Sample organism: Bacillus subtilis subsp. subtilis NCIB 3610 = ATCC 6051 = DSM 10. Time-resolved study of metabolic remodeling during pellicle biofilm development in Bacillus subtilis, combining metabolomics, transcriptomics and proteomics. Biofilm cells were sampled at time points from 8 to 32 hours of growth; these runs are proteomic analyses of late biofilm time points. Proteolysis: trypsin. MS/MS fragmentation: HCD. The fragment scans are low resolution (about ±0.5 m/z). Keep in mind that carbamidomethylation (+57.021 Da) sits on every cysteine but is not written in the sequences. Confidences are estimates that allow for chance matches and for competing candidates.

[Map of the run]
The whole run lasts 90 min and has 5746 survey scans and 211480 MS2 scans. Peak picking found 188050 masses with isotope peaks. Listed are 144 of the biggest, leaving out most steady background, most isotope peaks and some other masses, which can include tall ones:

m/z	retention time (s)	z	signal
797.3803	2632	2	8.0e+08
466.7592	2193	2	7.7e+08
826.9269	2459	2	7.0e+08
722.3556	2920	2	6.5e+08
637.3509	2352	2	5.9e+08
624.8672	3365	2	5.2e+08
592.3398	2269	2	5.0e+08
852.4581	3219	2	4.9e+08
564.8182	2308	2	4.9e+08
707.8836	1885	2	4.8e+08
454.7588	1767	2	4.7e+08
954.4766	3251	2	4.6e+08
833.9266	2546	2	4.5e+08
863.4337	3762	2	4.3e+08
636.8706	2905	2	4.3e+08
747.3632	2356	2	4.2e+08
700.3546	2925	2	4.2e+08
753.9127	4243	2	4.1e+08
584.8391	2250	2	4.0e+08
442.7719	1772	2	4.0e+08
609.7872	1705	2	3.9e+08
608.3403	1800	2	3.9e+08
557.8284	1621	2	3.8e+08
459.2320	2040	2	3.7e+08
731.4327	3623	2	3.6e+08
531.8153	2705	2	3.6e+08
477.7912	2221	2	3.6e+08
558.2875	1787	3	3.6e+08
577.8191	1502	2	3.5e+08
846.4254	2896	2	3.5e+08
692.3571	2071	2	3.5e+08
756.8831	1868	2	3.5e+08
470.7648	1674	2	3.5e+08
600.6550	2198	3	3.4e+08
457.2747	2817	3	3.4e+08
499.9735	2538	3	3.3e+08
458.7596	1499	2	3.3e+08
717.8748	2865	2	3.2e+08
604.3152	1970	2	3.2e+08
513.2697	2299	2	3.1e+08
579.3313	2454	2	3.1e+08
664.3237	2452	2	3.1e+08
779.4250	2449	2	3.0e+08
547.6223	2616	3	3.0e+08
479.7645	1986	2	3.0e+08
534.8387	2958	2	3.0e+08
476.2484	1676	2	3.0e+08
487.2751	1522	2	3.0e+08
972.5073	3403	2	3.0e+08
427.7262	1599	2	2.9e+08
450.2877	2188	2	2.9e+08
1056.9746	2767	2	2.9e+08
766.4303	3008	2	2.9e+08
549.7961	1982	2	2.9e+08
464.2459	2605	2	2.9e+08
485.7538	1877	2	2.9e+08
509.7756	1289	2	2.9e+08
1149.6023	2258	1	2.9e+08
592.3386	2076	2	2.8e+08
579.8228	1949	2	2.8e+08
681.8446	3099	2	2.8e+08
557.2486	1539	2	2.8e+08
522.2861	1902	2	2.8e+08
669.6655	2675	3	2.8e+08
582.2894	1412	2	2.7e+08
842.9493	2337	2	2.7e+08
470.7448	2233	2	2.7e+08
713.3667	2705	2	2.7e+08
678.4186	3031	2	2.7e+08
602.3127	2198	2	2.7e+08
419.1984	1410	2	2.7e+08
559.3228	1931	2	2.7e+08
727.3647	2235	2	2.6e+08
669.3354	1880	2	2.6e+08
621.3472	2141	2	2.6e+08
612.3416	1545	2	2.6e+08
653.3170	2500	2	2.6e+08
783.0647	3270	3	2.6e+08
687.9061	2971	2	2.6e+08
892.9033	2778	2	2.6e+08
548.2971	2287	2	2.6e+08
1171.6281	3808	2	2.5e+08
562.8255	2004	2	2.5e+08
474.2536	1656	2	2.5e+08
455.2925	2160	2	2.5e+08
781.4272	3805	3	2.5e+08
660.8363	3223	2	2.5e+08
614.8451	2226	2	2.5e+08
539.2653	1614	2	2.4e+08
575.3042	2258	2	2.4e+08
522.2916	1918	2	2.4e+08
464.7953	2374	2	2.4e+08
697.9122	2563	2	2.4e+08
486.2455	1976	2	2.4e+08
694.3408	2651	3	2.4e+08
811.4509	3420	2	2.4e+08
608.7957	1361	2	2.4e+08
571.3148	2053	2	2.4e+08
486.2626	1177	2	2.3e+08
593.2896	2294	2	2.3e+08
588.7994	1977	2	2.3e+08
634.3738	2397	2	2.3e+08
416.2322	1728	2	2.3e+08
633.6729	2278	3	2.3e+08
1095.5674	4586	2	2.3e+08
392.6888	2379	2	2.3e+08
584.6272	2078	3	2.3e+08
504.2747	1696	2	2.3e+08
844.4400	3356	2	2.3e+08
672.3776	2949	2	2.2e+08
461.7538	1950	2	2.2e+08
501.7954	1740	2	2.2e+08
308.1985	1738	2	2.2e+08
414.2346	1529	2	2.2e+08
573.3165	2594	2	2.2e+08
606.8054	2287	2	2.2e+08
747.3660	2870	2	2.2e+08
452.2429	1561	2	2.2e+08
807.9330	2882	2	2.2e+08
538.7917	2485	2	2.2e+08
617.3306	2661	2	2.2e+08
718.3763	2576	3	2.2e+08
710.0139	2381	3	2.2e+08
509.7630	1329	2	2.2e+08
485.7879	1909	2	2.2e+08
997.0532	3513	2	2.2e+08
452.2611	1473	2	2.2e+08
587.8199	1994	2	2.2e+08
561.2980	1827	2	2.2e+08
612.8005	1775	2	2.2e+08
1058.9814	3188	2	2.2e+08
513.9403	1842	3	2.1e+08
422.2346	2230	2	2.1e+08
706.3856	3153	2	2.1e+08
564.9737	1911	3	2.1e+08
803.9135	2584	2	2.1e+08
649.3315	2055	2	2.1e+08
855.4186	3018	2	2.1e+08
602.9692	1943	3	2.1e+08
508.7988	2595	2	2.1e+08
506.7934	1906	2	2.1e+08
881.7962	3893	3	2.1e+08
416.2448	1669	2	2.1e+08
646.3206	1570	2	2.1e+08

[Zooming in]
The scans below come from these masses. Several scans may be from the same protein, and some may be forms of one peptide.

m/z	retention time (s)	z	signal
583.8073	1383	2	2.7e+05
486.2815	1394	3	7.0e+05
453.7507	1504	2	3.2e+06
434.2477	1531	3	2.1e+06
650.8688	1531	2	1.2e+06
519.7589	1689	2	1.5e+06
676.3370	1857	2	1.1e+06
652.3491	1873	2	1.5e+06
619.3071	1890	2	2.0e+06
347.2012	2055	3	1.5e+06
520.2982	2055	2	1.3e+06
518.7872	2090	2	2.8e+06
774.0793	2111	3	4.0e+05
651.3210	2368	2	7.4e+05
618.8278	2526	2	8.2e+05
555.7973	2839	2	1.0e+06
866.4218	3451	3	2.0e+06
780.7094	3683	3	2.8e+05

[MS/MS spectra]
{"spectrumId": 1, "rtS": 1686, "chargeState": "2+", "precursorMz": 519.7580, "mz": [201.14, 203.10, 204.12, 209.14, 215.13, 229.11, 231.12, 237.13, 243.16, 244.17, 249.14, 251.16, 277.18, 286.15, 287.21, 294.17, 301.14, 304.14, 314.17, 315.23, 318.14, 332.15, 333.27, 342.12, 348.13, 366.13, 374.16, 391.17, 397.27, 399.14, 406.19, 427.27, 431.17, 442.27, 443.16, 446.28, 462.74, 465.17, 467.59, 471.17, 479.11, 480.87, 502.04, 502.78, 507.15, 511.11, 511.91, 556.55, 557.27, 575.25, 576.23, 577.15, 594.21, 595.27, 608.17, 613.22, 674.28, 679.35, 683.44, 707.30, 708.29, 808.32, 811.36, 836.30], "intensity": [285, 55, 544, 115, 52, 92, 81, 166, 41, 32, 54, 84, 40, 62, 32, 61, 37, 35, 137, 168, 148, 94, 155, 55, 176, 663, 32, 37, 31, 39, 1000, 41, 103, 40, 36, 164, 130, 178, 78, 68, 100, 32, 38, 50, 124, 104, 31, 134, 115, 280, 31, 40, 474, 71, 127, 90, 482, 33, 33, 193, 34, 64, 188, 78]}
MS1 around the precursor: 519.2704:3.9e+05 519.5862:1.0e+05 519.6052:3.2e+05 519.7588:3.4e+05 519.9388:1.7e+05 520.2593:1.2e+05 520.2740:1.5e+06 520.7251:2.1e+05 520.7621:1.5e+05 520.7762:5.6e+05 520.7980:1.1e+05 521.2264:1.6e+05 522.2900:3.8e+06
Candidate: DDTLYINGK (0.99)
Labelled peaks: 204.12: y2; 594.21: y5; 707.30: y6; 318.14: y3; 608.17: b5; 431.17: y4; 332.15: b3; 231.12: b2; 595.27: y5 13C; 808.32: y7; 577.15: y5-NH3; 301.14: y3-NH3; 304.14: a3; 708.29: y6 13C

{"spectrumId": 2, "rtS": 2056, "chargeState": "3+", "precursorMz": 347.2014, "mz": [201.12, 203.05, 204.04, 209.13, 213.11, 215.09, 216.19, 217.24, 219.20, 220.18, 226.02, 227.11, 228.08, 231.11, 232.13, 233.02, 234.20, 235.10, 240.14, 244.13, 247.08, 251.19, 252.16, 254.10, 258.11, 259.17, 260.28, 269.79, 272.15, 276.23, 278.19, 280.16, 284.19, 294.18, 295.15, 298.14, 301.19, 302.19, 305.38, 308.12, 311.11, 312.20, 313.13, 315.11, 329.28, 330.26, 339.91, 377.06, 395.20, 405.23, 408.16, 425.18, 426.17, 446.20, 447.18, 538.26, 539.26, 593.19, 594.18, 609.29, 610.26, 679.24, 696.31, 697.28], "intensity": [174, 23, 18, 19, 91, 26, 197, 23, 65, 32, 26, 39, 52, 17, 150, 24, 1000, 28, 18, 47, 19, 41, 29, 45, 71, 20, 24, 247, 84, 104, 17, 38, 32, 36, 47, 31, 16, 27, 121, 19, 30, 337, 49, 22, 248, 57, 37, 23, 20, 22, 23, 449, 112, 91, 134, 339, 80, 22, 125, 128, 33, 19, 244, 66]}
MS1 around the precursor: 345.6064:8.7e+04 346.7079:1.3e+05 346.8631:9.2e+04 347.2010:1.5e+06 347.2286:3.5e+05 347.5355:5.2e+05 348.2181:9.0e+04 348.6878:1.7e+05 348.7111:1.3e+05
Candidate: ETISALLHR (0.99)
Labelled peaks: 425.18: y3; 538.26: y4; 312.20: y2; 269.79: y4++; 696.31: y6; 216.19: b4++; 447.18: y8-NH3++ or y8-H2O++; 609.29: y5; 305.38: y5++; 426.17: y3 13C; 213.11: y3++ or b2-H2O; 539.26: y4 13C; 697.28: y6 13C; 610.26: y5 13C; 203.05: a2; 408.16: y3-NH3; 405.23: y7++

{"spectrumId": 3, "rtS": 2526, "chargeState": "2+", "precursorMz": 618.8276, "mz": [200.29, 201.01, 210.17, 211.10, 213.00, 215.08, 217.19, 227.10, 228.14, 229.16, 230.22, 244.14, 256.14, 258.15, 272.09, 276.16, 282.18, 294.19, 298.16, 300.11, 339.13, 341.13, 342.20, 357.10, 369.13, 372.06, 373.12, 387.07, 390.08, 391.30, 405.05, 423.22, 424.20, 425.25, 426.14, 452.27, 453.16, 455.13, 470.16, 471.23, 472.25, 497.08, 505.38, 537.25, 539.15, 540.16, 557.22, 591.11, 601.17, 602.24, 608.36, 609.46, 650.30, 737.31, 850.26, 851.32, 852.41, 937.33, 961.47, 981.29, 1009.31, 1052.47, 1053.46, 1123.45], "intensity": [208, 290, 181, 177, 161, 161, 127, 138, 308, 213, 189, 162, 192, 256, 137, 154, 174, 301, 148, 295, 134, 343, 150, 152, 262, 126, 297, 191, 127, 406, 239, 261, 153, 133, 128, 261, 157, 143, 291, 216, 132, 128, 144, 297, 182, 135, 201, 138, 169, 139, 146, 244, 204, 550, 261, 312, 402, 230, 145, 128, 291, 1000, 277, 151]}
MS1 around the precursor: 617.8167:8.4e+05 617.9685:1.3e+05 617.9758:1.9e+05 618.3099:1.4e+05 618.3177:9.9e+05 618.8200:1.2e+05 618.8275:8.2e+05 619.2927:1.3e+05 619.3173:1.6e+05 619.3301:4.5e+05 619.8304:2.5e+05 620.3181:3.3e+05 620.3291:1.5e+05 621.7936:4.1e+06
Candidate: ALDSISNIEFK (0.99)
Labelled peaks: 1052.47: y9; 737.31: y6; 294.19: y2; 300.11: b3; 1053.46: y9 13C; 369.13: b4-H2O or y6++; 423.22: y3; 850.26: y7; 937.33: y8; 650.30: y5; 387.07: b4; 282.18: b3-H2O; 276.16: y2-H2O; 272.09: a3

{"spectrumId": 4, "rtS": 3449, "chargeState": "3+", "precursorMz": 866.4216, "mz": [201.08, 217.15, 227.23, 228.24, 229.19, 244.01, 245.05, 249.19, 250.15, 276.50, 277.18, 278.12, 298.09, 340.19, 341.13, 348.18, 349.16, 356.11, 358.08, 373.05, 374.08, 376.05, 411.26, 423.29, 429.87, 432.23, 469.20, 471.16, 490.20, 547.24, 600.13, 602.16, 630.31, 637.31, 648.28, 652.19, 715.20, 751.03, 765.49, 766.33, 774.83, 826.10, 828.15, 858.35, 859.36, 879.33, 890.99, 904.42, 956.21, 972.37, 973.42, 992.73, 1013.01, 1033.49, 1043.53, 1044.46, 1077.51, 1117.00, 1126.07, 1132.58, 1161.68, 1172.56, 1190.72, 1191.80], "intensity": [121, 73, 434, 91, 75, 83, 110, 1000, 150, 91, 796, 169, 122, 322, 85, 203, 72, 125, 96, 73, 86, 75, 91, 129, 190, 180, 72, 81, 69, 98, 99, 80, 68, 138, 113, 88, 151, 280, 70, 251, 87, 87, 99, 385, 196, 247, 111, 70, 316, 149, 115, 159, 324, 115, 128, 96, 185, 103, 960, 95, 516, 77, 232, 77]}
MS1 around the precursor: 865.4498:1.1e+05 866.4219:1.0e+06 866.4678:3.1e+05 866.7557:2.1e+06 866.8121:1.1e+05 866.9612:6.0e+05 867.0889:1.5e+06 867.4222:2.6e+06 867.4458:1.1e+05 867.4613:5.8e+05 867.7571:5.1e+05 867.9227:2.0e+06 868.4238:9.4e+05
Candidate: IYAPELMEDLYSEANPLTDREK (0.99)
Labelled peaks: 249.19: a2; 277.18: b2; 858.35: y7; 956.21: y16++; 348.18: b3; 859.36: y7 13C; 429.87: y7++; 1077.51: y18++; 432.23: y3; 972.37: y8; 1043.53: y9; 973.42: y8 13C; 648.28: y5; 547.24: y4; 826.10: y14++; 1172.56: y10

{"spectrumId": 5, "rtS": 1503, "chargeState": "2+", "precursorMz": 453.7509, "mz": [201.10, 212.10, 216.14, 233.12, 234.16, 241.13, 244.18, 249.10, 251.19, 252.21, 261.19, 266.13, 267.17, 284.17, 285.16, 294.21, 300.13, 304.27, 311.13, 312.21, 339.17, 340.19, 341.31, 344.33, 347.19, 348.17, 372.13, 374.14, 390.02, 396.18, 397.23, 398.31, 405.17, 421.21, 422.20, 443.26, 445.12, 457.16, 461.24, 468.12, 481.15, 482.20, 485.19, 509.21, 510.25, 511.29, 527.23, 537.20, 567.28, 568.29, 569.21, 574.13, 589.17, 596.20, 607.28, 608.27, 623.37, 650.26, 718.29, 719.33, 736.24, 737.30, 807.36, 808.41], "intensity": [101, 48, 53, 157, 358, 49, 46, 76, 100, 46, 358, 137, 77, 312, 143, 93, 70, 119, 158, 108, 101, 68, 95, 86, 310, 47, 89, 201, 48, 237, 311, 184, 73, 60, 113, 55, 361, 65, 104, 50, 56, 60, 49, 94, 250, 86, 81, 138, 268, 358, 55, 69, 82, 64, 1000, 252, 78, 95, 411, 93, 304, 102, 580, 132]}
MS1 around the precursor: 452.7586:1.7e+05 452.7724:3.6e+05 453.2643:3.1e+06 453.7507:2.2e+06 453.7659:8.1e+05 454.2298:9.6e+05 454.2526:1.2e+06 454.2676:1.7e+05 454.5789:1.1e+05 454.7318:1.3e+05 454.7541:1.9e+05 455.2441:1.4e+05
Candidate: VAEPYLSK (0.99)
Labelled peaks: 607.28: y5; 807.36: y7; 445.12: prec-H2O++; 234.16: y2; 397.23: b4; 347.19: y3; 736.24: y6; 608.27: y5 13C; 510.25: y4; 808.41: y7 13C; 304.27: y5++; 737.30: y6 13C; 511.29: y4 13C; 300.13: b3; 216.14: y2-H2O

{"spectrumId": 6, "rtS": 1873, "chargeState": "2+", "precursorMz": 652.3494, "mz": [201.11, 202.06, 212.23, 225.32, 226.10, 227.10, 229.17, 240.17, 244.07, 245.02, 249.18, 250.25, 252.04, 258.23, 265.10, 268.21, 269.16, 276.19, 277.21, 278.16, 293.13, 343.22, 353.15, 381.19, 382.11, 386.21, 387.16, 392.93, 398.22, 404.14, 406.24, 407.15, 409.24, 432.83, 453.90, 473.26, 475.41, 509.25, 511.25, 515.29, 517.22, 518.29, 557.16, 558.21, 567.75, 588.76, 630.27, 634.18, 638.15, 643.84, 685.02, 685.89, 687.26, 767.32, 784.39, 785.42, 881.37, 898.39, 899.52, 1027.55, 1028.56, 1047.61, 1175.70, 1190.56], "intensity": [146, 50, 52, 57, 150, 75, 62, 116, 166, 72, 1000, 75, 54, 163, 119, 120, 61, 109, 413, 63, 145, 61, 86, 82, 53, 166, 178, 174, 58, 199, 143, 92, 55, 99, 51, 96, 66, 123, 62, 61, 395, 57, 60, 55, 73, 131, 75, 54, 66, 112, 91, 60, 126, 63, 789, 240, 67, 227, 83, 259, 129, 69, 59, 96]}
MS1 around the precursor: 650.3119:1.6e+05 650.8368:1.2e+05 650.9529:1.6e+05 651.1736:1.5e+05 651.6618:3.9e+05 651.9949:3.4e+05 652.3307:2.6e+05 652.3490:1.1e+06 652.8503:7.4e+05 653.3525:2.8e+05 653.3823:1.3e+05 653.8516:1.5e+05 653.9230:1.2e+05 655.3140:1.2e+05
Candidate: IYENPGIIQEK (0.99)
Labelled peaks: 249.18: a2; 784.39: y7; 277.21: b2; 517.22: y4; 1027.55: y9; 785.42: y7 13C; 898.39: y8; 404.14: y3; 387.16: y3-NH3; 392.93: y7++; 386.21: y3-H2O; 258.23: y2-H2O; 406.24: b3; 687.26: y6; 276.19: y2; 1190.56: y10; 899.52: y8 13C; 630.27: y5; 881.37: y8-NH3; 767.32: y7-NH3; 518.29: y4 13C

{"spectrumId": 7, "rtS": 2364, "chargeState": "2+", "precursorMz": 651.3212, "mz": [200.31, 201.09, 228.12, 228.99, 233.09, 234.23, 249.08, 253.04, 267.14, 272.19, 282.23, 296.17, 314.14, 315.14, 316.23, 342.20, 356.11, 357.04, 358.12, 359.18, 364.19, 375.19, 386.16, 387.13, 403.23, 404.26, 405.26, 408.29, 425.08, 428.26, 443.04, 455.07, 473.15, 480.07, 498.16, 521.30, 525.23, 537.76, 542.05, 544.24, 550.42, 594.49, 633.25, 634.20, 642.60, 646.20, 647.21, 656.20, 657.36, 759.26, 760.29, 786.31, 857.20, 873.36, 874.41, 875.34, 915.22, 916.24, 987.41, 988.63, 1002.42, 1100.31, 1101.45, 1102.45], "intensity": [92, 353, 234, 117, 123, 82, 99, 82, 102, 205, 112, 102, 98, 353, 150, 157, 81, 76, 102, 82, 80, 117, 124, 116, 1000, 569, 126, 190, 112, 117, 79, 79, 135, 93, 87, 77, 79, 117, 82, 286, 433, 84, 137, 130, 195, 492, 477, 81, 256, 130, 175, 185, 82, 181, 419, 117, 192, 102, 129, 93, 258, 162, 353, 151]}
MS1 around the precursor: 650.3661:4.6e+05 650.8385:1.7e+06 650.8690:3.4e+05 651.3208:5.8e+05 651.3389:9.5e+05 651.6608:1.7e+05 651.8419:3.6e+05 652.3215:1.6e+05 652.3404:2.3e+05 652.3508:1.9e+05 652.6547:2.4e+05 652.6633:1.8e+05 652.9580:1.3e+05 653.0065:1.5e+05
Candidate: DSPSEELANAIR (0.99)
Labelled peaks: 550.42: y10++; 544.24: y5; 1002.42: y9; 657.36: y6; 786.31: y7; 473.15: y4; 498.16: b5-H2O; 359.18: y3; 455.07: y4-H2O

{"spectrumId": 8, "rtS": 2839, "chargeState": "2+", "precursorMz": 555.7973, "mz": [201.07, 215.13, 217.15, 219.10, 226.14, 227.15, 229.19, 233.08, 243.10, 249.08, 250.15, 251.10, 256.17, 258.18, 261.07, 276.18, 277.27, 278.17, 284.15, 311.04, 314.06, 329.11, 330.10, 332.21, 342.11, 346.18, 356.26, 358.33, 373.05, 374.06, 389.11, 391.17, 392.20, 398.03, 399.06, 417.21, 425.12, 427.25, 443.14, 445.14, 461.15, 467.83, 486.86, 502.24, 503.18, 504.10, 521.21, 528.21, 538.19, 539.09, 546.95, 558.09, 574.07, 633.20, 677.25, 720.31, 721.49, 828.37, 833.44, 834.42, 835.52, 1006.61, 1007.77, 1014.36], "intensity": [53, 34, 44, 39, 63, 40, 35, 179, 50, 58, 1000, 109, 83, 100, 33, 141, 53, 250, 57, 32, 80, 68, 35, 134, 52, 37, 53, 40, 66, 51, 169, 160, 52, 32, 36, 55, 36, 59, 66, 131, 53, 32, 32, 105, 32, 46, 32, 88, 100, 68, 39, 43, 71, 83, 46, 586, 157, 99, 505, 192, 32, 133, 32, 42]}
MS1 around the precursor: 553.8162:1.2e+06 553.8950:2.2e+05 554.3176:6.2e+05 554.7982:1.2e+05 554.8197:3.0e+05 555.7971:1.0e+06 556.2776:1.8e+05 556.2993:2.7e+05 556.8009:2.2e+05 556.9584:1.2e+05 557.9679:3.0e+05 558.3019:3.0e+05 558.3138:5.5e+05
Candidate: NYISMILEK (0.99)
Labelled peaks: 250.15: a2; 720.31: y6; 833.44: y7; 278.17: b2; 834.42: y7 13C; 389.11: y3; 391.17: b3; 721.49: y6 13C; 276.18: y2; 502.24: y4; 258.18: y2-H2O; 633.20: y5; 373.05: b3-H2O; 461.15: b4-NH3; 392.20: b3 13C; 261.07: b2-NH3; 503.18: y4 13C

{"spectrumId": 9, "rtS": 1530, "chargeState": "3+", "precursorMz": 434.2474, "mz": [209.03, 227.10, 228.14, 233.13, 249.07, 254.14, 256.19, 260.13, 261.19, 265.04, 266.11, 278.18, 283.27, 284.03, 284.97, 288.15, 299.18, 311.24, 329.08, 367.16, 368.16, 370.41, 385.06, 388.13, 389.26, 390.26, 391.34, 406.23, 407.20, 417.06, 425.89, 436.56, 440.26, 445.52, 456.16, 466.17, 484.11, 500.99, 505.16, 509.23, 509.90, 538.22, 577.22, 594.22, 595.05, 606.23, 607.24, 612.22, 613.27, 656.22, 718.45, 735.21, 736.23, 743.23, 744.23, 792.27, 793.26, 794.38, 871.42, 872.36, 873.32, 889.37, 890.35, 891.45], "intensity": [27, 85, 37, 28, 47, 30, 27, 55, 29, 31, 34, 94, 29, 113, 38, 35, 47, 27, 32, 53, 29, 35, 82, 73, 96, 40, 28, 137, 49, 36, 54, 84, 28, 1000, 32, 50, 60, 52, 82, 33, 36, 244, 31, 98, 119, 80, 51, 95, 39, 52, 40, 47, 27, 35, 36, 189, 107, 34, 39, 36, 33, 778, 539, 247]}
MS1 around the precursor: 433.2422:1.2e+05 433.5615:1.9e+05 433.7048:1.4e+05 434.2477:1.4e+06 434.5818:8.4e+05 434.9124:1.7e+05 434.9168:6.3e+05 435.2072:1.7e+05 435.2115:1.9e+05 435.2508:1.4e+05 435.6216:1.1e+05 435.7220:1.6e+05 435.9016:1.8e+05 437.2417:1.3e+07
Candidate: LIGKPGETVQMK (0.99)
Labelled peaks: 445.52: y8++; 889.37: y8; 890.35: y8 13C; 538.22: y10++; 792.27: y7; 406.23: y3; 284.03: b3; 793.26: y7 13C; 594.22: y11++; 278.18: y2; 227.10: b2; 505.16: y4; 606.23: y5; 407.20: y3 13C; 735.21: y6; 266.11: b3-H2O; 736.23: y6 13C; 256.19: a3

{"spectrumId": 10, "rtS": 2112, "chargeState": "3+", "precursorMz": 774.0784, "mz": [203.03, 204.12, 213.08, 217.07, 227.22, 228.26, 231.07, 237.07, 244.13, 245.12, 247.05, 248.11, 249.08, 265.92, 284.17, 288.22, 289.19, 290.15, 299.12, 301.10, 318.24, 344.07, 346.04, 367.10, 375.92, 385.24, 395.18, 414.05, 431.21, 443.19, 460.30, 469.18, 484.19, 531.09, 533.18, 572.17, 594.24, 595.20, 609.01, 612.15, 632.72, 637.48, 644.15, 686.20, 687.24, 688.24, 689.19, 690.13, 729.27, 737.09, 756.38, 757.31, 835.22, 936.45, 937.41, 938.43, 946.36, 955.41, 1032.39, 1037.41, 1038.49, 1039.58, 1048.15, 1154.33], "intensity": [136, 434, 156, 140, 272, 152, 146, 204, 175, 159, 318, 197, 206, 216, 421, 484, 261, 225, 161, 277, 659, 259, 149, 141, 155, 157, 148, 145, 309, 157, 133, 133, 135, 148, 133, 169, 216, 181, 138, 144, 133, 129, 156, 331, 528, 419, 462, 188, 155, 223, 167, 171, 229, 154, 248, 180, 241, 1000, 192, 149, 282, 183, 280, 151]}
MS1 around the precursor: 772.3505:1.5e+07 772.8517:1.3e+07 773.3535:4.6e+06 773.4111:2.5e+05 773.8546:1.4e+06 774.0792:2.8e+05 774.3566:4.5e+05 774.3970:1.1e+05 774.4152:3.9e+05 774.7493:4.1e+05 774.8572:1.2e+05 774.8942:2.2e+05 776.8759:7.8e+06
Compared with scan 9, the neutral mass is about 1019.49 Da heavier. The peaks in common include scan 9's b2 and b3. Shifted by that mass, divided by the ion's charge: scan 9's y8++ to 955.41 (y17++ here).
Candidate: LIGKPGETVQMKDDTLYINGK (0.99)
Labelled peaks: 955.41: y17++; 318.24: y3; 204.12: y2; 284.17: b3; 431.21: y4; 1038.49: y9; 301.10: y3-NH3; 227.22: b2; 594.24: y5; 1039.58: y9 13C; 936.45: b17-H2O++

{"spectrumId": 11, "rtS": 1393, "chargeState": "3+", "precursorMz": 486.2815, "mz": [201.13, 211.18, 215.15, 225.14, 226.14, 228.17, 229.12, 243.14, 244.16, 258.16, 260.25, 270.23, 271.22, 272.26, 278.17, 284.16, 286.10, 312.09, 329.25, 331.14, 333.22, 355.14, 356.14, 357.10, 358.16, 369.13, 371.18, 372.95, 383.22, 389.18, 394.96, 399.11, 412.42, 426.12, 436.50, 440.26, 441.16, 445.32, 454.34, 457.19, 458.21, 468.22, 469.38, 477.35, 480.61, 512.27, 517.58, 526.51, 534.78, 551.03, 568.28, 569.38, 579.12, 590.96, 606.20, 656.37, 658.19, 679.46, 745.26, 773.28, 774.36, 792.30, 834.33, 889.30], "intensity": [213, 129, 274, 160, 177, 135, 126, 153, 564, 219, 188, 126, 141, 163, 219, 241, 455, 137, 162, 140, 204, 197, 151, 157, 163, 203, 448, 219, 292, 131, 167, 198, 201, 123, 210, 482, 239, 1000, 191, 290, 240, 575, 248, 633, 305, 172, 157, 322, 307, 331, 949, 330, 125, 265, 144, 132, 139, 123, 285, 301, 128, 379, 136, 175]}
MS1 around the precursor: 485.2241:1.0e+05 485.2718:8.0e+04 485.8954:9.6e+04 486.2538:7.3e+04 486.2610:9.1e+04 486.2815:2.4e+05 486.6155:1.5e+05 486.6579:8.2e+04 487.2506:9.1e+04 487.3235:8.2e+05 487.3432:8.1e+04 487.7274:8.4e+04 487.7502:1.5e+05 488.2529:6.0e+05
Relative to scan 9, the neutral mass is about 156.10 Da heavier. Recurring here: that scan's y2, y5, y7, y8 and y8++. Moved by the same mass: that scan's b2 to 383.22 (b3 here), b3 to 440.26 (b4 here).
Candidate: RLIGKPGETVQMK (0.99)
Labelled peaks: 445.32: y8++; 568.28: b5; 440.26: b4; 792.30: y7; 569.38: b5 13C; 526.51: b10++; 480.61: prec-H2O+++; 383.22: b3; 278.17: y2; 333.22: b6++; 355.14: a3; 889.30: y8; 606.20: y5; 270.23: b2; 426.12: b8++

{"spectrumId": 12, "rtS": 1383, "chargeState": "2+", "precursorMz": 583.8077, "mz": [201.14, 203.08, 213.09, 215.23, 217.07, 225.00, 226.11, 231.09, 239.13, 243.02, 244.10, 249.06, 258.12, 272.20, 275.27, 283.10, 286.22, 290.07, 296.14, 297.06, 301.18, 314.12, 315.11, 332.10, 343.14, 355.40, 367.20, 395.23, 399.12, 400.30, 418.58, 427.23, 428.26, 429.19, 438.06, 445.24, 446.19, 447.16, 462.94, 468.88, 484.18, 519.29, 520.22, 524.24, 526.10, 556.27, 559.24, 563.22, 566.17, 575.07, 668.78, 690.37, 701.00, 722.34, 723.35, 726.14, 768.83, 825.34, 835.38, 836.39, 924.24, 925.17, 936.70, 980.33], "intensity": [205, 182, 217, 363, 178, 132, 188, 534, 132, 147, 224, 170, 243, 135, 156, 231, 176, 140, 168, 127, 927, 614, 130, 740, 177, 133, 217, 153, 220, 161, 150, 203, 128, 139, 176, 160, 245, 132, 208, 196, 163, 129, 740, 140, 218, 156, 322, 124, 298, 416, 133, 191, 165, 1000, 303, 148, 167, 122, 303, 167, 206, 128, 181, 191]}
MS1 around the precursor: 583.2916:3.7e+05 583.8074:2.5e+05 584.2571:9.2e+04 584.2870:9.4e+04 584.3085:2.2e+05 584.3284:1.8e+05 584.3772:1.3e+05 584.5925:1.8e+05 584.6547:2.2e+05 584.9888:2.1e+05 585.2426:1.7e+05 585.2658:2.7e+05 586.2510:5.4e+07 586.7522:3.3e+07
Against scan 1, the neutral mass is about 128.10 Da heavier. Shared peaks include scan 1's b2. Moved by the same mass: scan 1's y3 to 446.19 (y4 here), y4 to 559.24 (y5 here), y5 to 722.34 (y6 here), y6 to 835.38 (y7 here).
Candidate: DDTLYINGKK (0.99)
Labelled peaks: 722.34: y6; 332.10: y3 or b3; 314.12: y3-H2O or b3-H2O; 231.09: b2; 575.07: prec-H2O++; 559.24: y5; 835.38: y7; 723.35: y6 13C; 446.19: y4; 258.12: y2-NH3; 213.09: b2-H2O; 427.23: b4-H2O; 468.88: y8++; 203.08: a2; 836.39: y7 13C; 445.24: b4; 275.27: y2; 429.19: y4-NH3

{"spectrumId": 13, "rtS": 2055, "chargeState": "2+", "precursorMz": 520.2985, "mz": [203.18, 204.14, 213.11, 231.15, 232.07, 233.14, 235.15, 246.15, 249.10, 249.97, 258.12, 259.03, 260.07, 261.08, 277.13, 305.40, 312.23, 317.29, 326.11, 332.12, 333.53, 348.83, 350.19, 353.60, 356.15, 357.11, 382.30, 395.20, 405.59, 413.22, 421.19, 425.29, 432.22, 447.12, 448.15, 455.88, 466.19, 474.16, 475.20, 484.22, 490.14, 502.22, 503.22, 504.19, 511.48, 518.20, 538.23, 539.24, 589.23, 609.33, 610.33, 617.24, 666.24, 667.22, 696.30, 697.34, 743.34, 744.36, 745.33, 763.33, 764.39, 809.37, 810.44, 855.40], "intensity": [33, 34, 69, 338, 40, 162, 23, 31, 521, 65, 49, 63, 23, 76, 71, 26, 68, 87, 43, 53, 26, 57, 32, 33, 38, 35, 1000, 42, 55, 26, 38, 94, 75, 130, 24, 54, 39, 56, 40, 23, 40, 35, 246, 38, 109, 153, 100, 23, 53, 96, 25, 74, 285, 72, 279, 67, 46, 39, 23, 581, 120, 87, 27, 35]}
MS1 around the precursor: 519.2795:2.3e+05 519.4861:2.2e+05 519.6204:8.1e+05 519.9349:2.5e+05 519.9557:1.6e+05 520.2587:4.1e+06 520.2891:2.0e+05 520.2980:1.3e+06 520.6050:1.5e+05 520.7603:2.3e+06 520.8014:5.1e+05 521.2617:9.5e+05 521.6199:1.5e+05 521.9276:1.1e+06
Same neutral mass as scan 2, at another charge and at about the same time. Recurring here: scan 2's y2, y3, y4, y5 and y6.
Candidate: ETISALLHR (0.99)
Labelled peaks: 231.15: b2; 696.30: y6; 511.48: prec-H2O++; 538.23: y4; 609.33: y5; 425.29: y3; 809.37: y7; 213.11: b2-H2O; 312.23: y2; 697.34: y6 13C; 326.11: b3-H2O; 502.22: b5; 203.18: a2; 810.44: y7 13C; 413.22: b4-H2O; 610.33: y5 13C; 539.24: y4 13C; 484.22: b5-H2O

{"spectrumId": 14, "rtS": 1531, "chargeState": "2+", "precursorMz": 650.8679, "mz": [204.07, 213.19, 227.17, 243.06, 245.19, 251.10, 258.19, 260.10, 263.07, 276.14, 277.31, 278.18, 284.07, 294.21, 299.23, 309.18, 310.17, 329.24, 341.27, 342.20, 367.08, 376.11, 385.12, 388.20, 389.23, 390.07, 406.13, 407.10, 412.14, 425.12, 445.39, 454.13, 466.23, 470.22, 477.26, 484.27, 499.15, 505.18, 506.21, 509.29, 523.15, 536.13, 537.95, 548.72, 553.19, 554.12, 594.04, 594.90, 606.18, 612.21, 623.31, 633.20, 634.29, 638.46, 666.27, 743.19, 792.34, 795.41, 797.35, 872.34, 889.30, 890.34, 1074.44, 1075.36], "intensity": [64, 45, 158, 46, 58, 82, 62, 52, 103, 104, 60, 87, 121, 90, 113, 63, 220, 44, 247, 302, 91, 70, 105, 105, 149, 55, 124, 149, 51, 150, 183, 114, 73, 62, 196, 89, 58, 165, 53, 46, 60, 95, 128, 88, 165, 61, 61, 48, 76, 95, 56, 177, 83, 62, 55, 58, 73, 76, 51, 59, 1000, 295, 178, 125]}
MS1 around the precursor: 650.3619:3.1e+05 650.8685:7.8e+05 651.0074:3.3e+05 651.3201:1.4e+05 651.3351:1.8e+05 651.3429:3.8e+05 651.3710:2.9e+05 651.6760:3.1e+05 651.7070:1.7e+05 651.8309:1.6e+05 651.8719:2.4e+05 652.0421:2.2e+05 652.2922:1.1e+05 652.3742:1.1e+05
The same neutral mass as scan 9, at another charge and at about the same time. The peaks in common include that scan's y2, y3, y4, y5, y7, y8, y8++ and y10++.
Candidate: LIGKPGETVQMK (0.99)
Labelled peaks: 889.30: y8; 890.34: y8 13C; 445.39: y8++; 1074.44: y10; 505.18: y4; 227.17: b2; 537.95: y10++; 1075.36: y10 13C; 406.13: y3; 284.07: b3; 278.18: y2; 606.18: y5; 792.34: y7; 872.34: y8-NH3; 506.21: y4 13C; 260.10: y2-H2O; 412.14: b4; 509.29: b5

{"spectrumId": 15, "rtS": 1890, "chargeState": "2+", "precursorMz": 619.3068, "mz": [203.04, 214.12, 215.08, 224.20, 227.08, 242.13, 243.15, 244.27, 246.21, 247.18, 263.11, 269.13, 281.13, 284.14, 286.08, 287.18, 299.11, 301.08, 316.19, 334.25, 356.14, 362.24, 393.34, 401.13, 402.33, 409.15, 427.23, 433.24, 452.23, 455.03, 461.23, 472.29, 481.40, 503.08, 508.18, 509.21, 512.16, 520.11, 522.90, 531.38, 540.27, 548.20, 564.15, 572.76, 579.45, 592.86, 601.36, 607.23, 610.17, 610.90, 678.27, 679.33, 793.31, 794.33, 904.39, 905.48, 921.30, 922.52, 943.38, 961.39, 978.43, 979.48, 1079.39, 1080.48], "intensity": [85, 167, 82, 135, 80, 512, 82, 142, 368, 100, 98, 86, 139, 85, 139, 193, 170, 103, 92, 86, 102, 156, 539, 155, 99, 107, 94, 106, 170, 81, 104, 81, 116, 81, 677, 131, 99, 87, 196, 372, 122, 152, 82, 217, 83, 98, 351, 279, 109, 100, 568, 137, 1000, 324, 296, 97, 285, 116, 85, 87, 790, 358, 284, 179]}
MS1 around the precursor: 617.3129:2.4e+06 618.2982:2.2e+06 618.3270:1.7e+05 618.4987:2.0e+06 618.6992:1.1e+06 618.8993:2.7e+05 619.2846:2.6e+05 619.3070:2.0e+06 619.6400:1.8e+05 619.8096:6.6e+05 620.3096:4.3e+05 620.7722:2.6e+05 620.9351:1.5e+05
Candidate: GTTGQDAVDFVK (0.99)
Labelled peaks: 793.31: y7; 978.43: y9; 508.18: y4; 678.27: y6; 393.34: y3; 246.21: y2; 979.48: y9 13C; 794.33: y7 13C; 904.39: y8-NH3; 921.30: y8; 1079.39: y10; 607.23: y5; 1080.48: y10 13C; 299.11: b4-H2O; 679.33: y6 13C; 509.21: y4 13C; 540.27: y10++; 610.17: prec-H2O++; 461.23: y8++; 905.48: y8-NH3 13C; 961.39: y9-NH3

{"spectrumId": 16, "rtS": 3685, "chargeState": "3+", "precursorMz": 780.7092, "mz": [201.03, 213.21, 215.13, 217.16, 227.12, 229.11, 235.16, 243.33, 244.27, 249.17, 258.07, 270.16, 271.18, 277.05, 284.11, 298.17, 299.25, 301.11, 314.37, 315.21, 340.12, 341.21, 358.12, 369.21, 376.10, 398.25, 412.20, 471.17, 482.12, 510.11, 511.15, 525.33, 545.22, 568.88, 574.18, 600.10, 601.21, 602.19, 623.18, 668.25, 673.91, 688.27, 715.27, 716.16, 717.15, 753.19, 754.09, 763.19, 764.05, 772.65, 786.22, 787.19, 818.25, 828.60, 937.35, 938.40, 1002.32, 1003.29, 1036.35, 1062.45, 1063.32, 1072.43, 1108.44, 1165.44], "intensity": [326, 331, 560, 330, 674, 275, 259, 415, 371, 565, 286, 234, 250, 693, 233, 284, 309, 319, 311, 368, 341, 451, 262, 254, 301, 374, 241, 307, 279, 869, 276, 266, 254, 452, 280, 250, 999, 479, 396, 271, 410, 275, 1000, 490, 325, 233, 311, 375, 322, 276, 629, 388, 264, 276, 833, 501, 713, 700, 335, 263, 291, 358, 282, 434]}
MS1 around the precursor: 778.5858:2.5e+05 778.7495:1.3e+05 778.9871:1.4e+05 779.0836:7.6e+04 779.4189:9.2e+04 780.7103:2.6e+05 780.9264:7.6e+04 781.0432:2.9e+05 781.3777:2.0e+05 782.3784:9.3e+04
Relative to scan 4, the neutral mass is about 257.14 Da lighter. The peaks in common include scan 4's b2. Shifted by that mass, divided by the ion's charge: scan 4's y7 to 601.21 (y5 here), y7++ to 301.11 (y5++ here), y8 to 715.27 (y6 here), y9 to 786.22 (y7 here).
Candidate: IYAPELMEDLYSEANPLTDR (0.90)
Labelled peaks: 715.27: y6; 601.21: y5; 1002.32: y9; 277.05: b2; 786.22: y7; 716.16: y6 13C; 602.19: y5 13C; 1165.44: y10; 787.19: y7 13C; 301.11: y5++; 574.18: b5; 688.27: y12-H2O++; 818.25: b7 or y14-H2O++; 1062.45: b9; 358.12: y6++; 753.19: y13-NH3++ or y13-H2O++

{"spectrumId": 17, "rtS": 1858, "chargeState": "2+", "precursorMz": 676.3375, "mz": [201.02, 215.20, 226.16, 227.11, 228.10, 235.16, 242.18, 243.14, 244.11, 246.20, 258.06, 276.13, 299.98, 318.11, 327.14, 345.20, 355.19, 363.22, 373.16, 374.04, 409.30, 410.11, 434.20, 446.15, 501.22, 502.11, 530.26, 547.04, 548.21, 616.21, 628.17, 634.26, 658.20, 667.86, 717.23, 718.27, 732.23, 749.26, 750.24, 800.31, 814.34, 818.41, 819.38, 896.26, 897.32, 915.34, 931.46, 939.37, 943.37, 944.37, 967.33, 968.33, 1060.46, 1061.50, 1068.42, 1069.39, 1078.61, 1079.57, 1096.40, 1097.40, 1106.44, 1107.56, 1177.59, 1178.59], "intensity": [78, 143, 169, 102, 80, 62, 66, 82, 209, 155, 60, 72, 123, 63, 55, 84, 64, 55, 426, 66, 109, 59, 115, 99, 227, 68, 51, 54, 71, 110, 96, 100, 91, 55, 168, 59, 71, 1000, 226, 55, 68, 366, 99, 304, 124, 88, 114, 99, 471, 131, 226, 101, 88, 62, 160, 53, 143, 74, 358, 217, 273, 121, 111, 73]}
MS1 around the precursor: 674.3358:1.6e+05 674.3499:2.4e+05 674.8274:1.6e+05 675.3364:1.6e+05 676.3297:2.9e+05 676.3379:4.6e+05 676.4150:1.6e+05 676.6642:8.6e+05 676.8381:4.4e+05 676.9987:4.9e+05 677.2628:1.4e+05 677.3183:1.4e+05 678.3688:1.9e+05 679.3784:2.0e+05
Candidate: NIERDWEYVK (0.65)
Labelled peaks: 943.37: b7; 1106.44: b8; 246.20: y2; 944.37: b7 13C; 1107.56: b8 13C; 409.30: y3; 628.17: b5; 814.34: b6

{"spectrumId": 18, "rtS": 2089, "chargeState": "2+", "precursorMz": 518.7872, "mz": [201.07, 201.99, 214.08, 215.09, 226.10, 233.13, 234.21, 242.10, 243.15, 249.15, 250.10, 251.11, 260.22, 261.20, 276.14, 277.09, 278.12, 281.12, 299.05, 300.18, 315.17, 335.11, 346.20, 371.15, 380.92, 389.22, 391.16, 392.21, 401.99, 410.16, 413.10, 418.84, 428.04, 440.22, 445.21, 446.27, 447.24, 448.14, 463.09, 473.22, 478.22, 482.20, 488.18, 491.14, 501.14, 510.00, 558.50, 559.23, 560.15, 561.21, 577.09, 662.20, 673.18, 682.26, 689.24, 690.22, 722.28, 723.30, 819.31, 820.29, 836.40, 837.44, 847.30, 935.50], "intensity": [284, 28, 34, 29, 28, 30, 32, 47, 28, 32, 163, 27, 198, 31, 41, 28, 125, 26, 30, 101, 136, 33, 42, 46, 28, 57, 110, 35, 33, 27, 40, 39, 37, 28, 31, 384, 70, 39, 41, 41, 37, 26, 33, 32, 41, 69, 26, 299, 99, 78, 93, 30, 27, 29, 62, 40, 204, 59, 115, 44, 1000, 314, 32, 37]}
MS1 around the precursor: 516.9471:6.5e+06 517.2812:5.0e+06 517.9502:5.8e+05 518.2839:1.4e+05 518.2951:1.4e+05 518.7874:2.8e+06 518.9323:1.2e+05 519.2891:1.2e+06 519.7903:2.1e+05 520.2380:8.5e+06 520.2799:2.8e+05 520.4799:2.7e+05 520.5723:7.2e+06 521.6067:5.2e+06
Candidate: TVNYIGELK (0.99)
Labelled peaks: 836.40: y7; 446.27: y4; 837.44: y7 13C; 559.23: y5; 201.07: b2; 722.28: y6; 260.22: y2; 315.17: b3; 819.31: y7-NH3; 560.15: y5 13C; 447.24: y4 13C; 723.30: y6 13C; 389.22: y3; 371.15: y3-H2O; 820.29: y7-NH3 13C; 478.22: b4; 935.50: y8

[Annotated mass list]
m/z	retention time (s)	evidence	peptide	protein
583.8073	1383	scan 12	DDTLYINGKK	sipT
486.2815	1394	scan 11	RLIGKPGETVQMK	sipT
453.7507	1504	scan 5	VAEPYLSK	sipT
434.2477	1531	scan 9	LIGKPGETVQMK	sipT
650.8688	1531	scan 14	LIGKPGETVQMK	sipT
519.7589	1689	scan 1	DDTLYINGK	sipT
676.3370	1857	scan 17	NIERDWEYVK (uncertain)	yybA, if the peptide is right
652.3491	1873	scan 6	IYENPGIIQEK	yybA
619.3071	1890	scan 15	GTTGQDAVDFVK	desR
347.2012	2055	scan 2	ETISALLHR	yybA
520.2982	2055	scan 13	ETISALLHR	yybA
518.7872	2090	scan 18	TVNYIGELK	sipT
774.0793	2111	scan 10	LIGKPGETVQMKDDTLYINGK	sipT
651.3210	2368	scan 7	DSPSEELANAIR	desR
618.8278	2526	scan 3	ALDSISNIEFK	yybA
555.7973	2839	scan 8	NYISMILEK	desR
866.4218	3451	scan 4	IYAPELMEDLYSEANPLTDREK	desR
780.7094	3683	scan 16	IYAPELMEDLYSEANPLTDR	desR

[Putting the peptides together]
- Scans 1, 5, 9, 10, 11, 12, 14 and 18: 7 peptides of Signal peptidase I T (sipT, P71013). These scans cover residues 67-75 and 94-124 of its 193 residues.
- Scans 2, 3, 6 and 13: 3 peptides of Uncharacterized HTH-type transcriptional regulator YybA (yybA, P37503). These scans cover residues 14-24, 39-49 and 122-130 of its 150 residues. Scan 17 may belong here too.
- Scans 4, 7, 8, 15 and 16: 5 peptides of Transcriptional regulatory protein DesR (desR, O34723). These scans cover residues 33-44, 103-114, 122-143 and 171-179 of its 199 residues.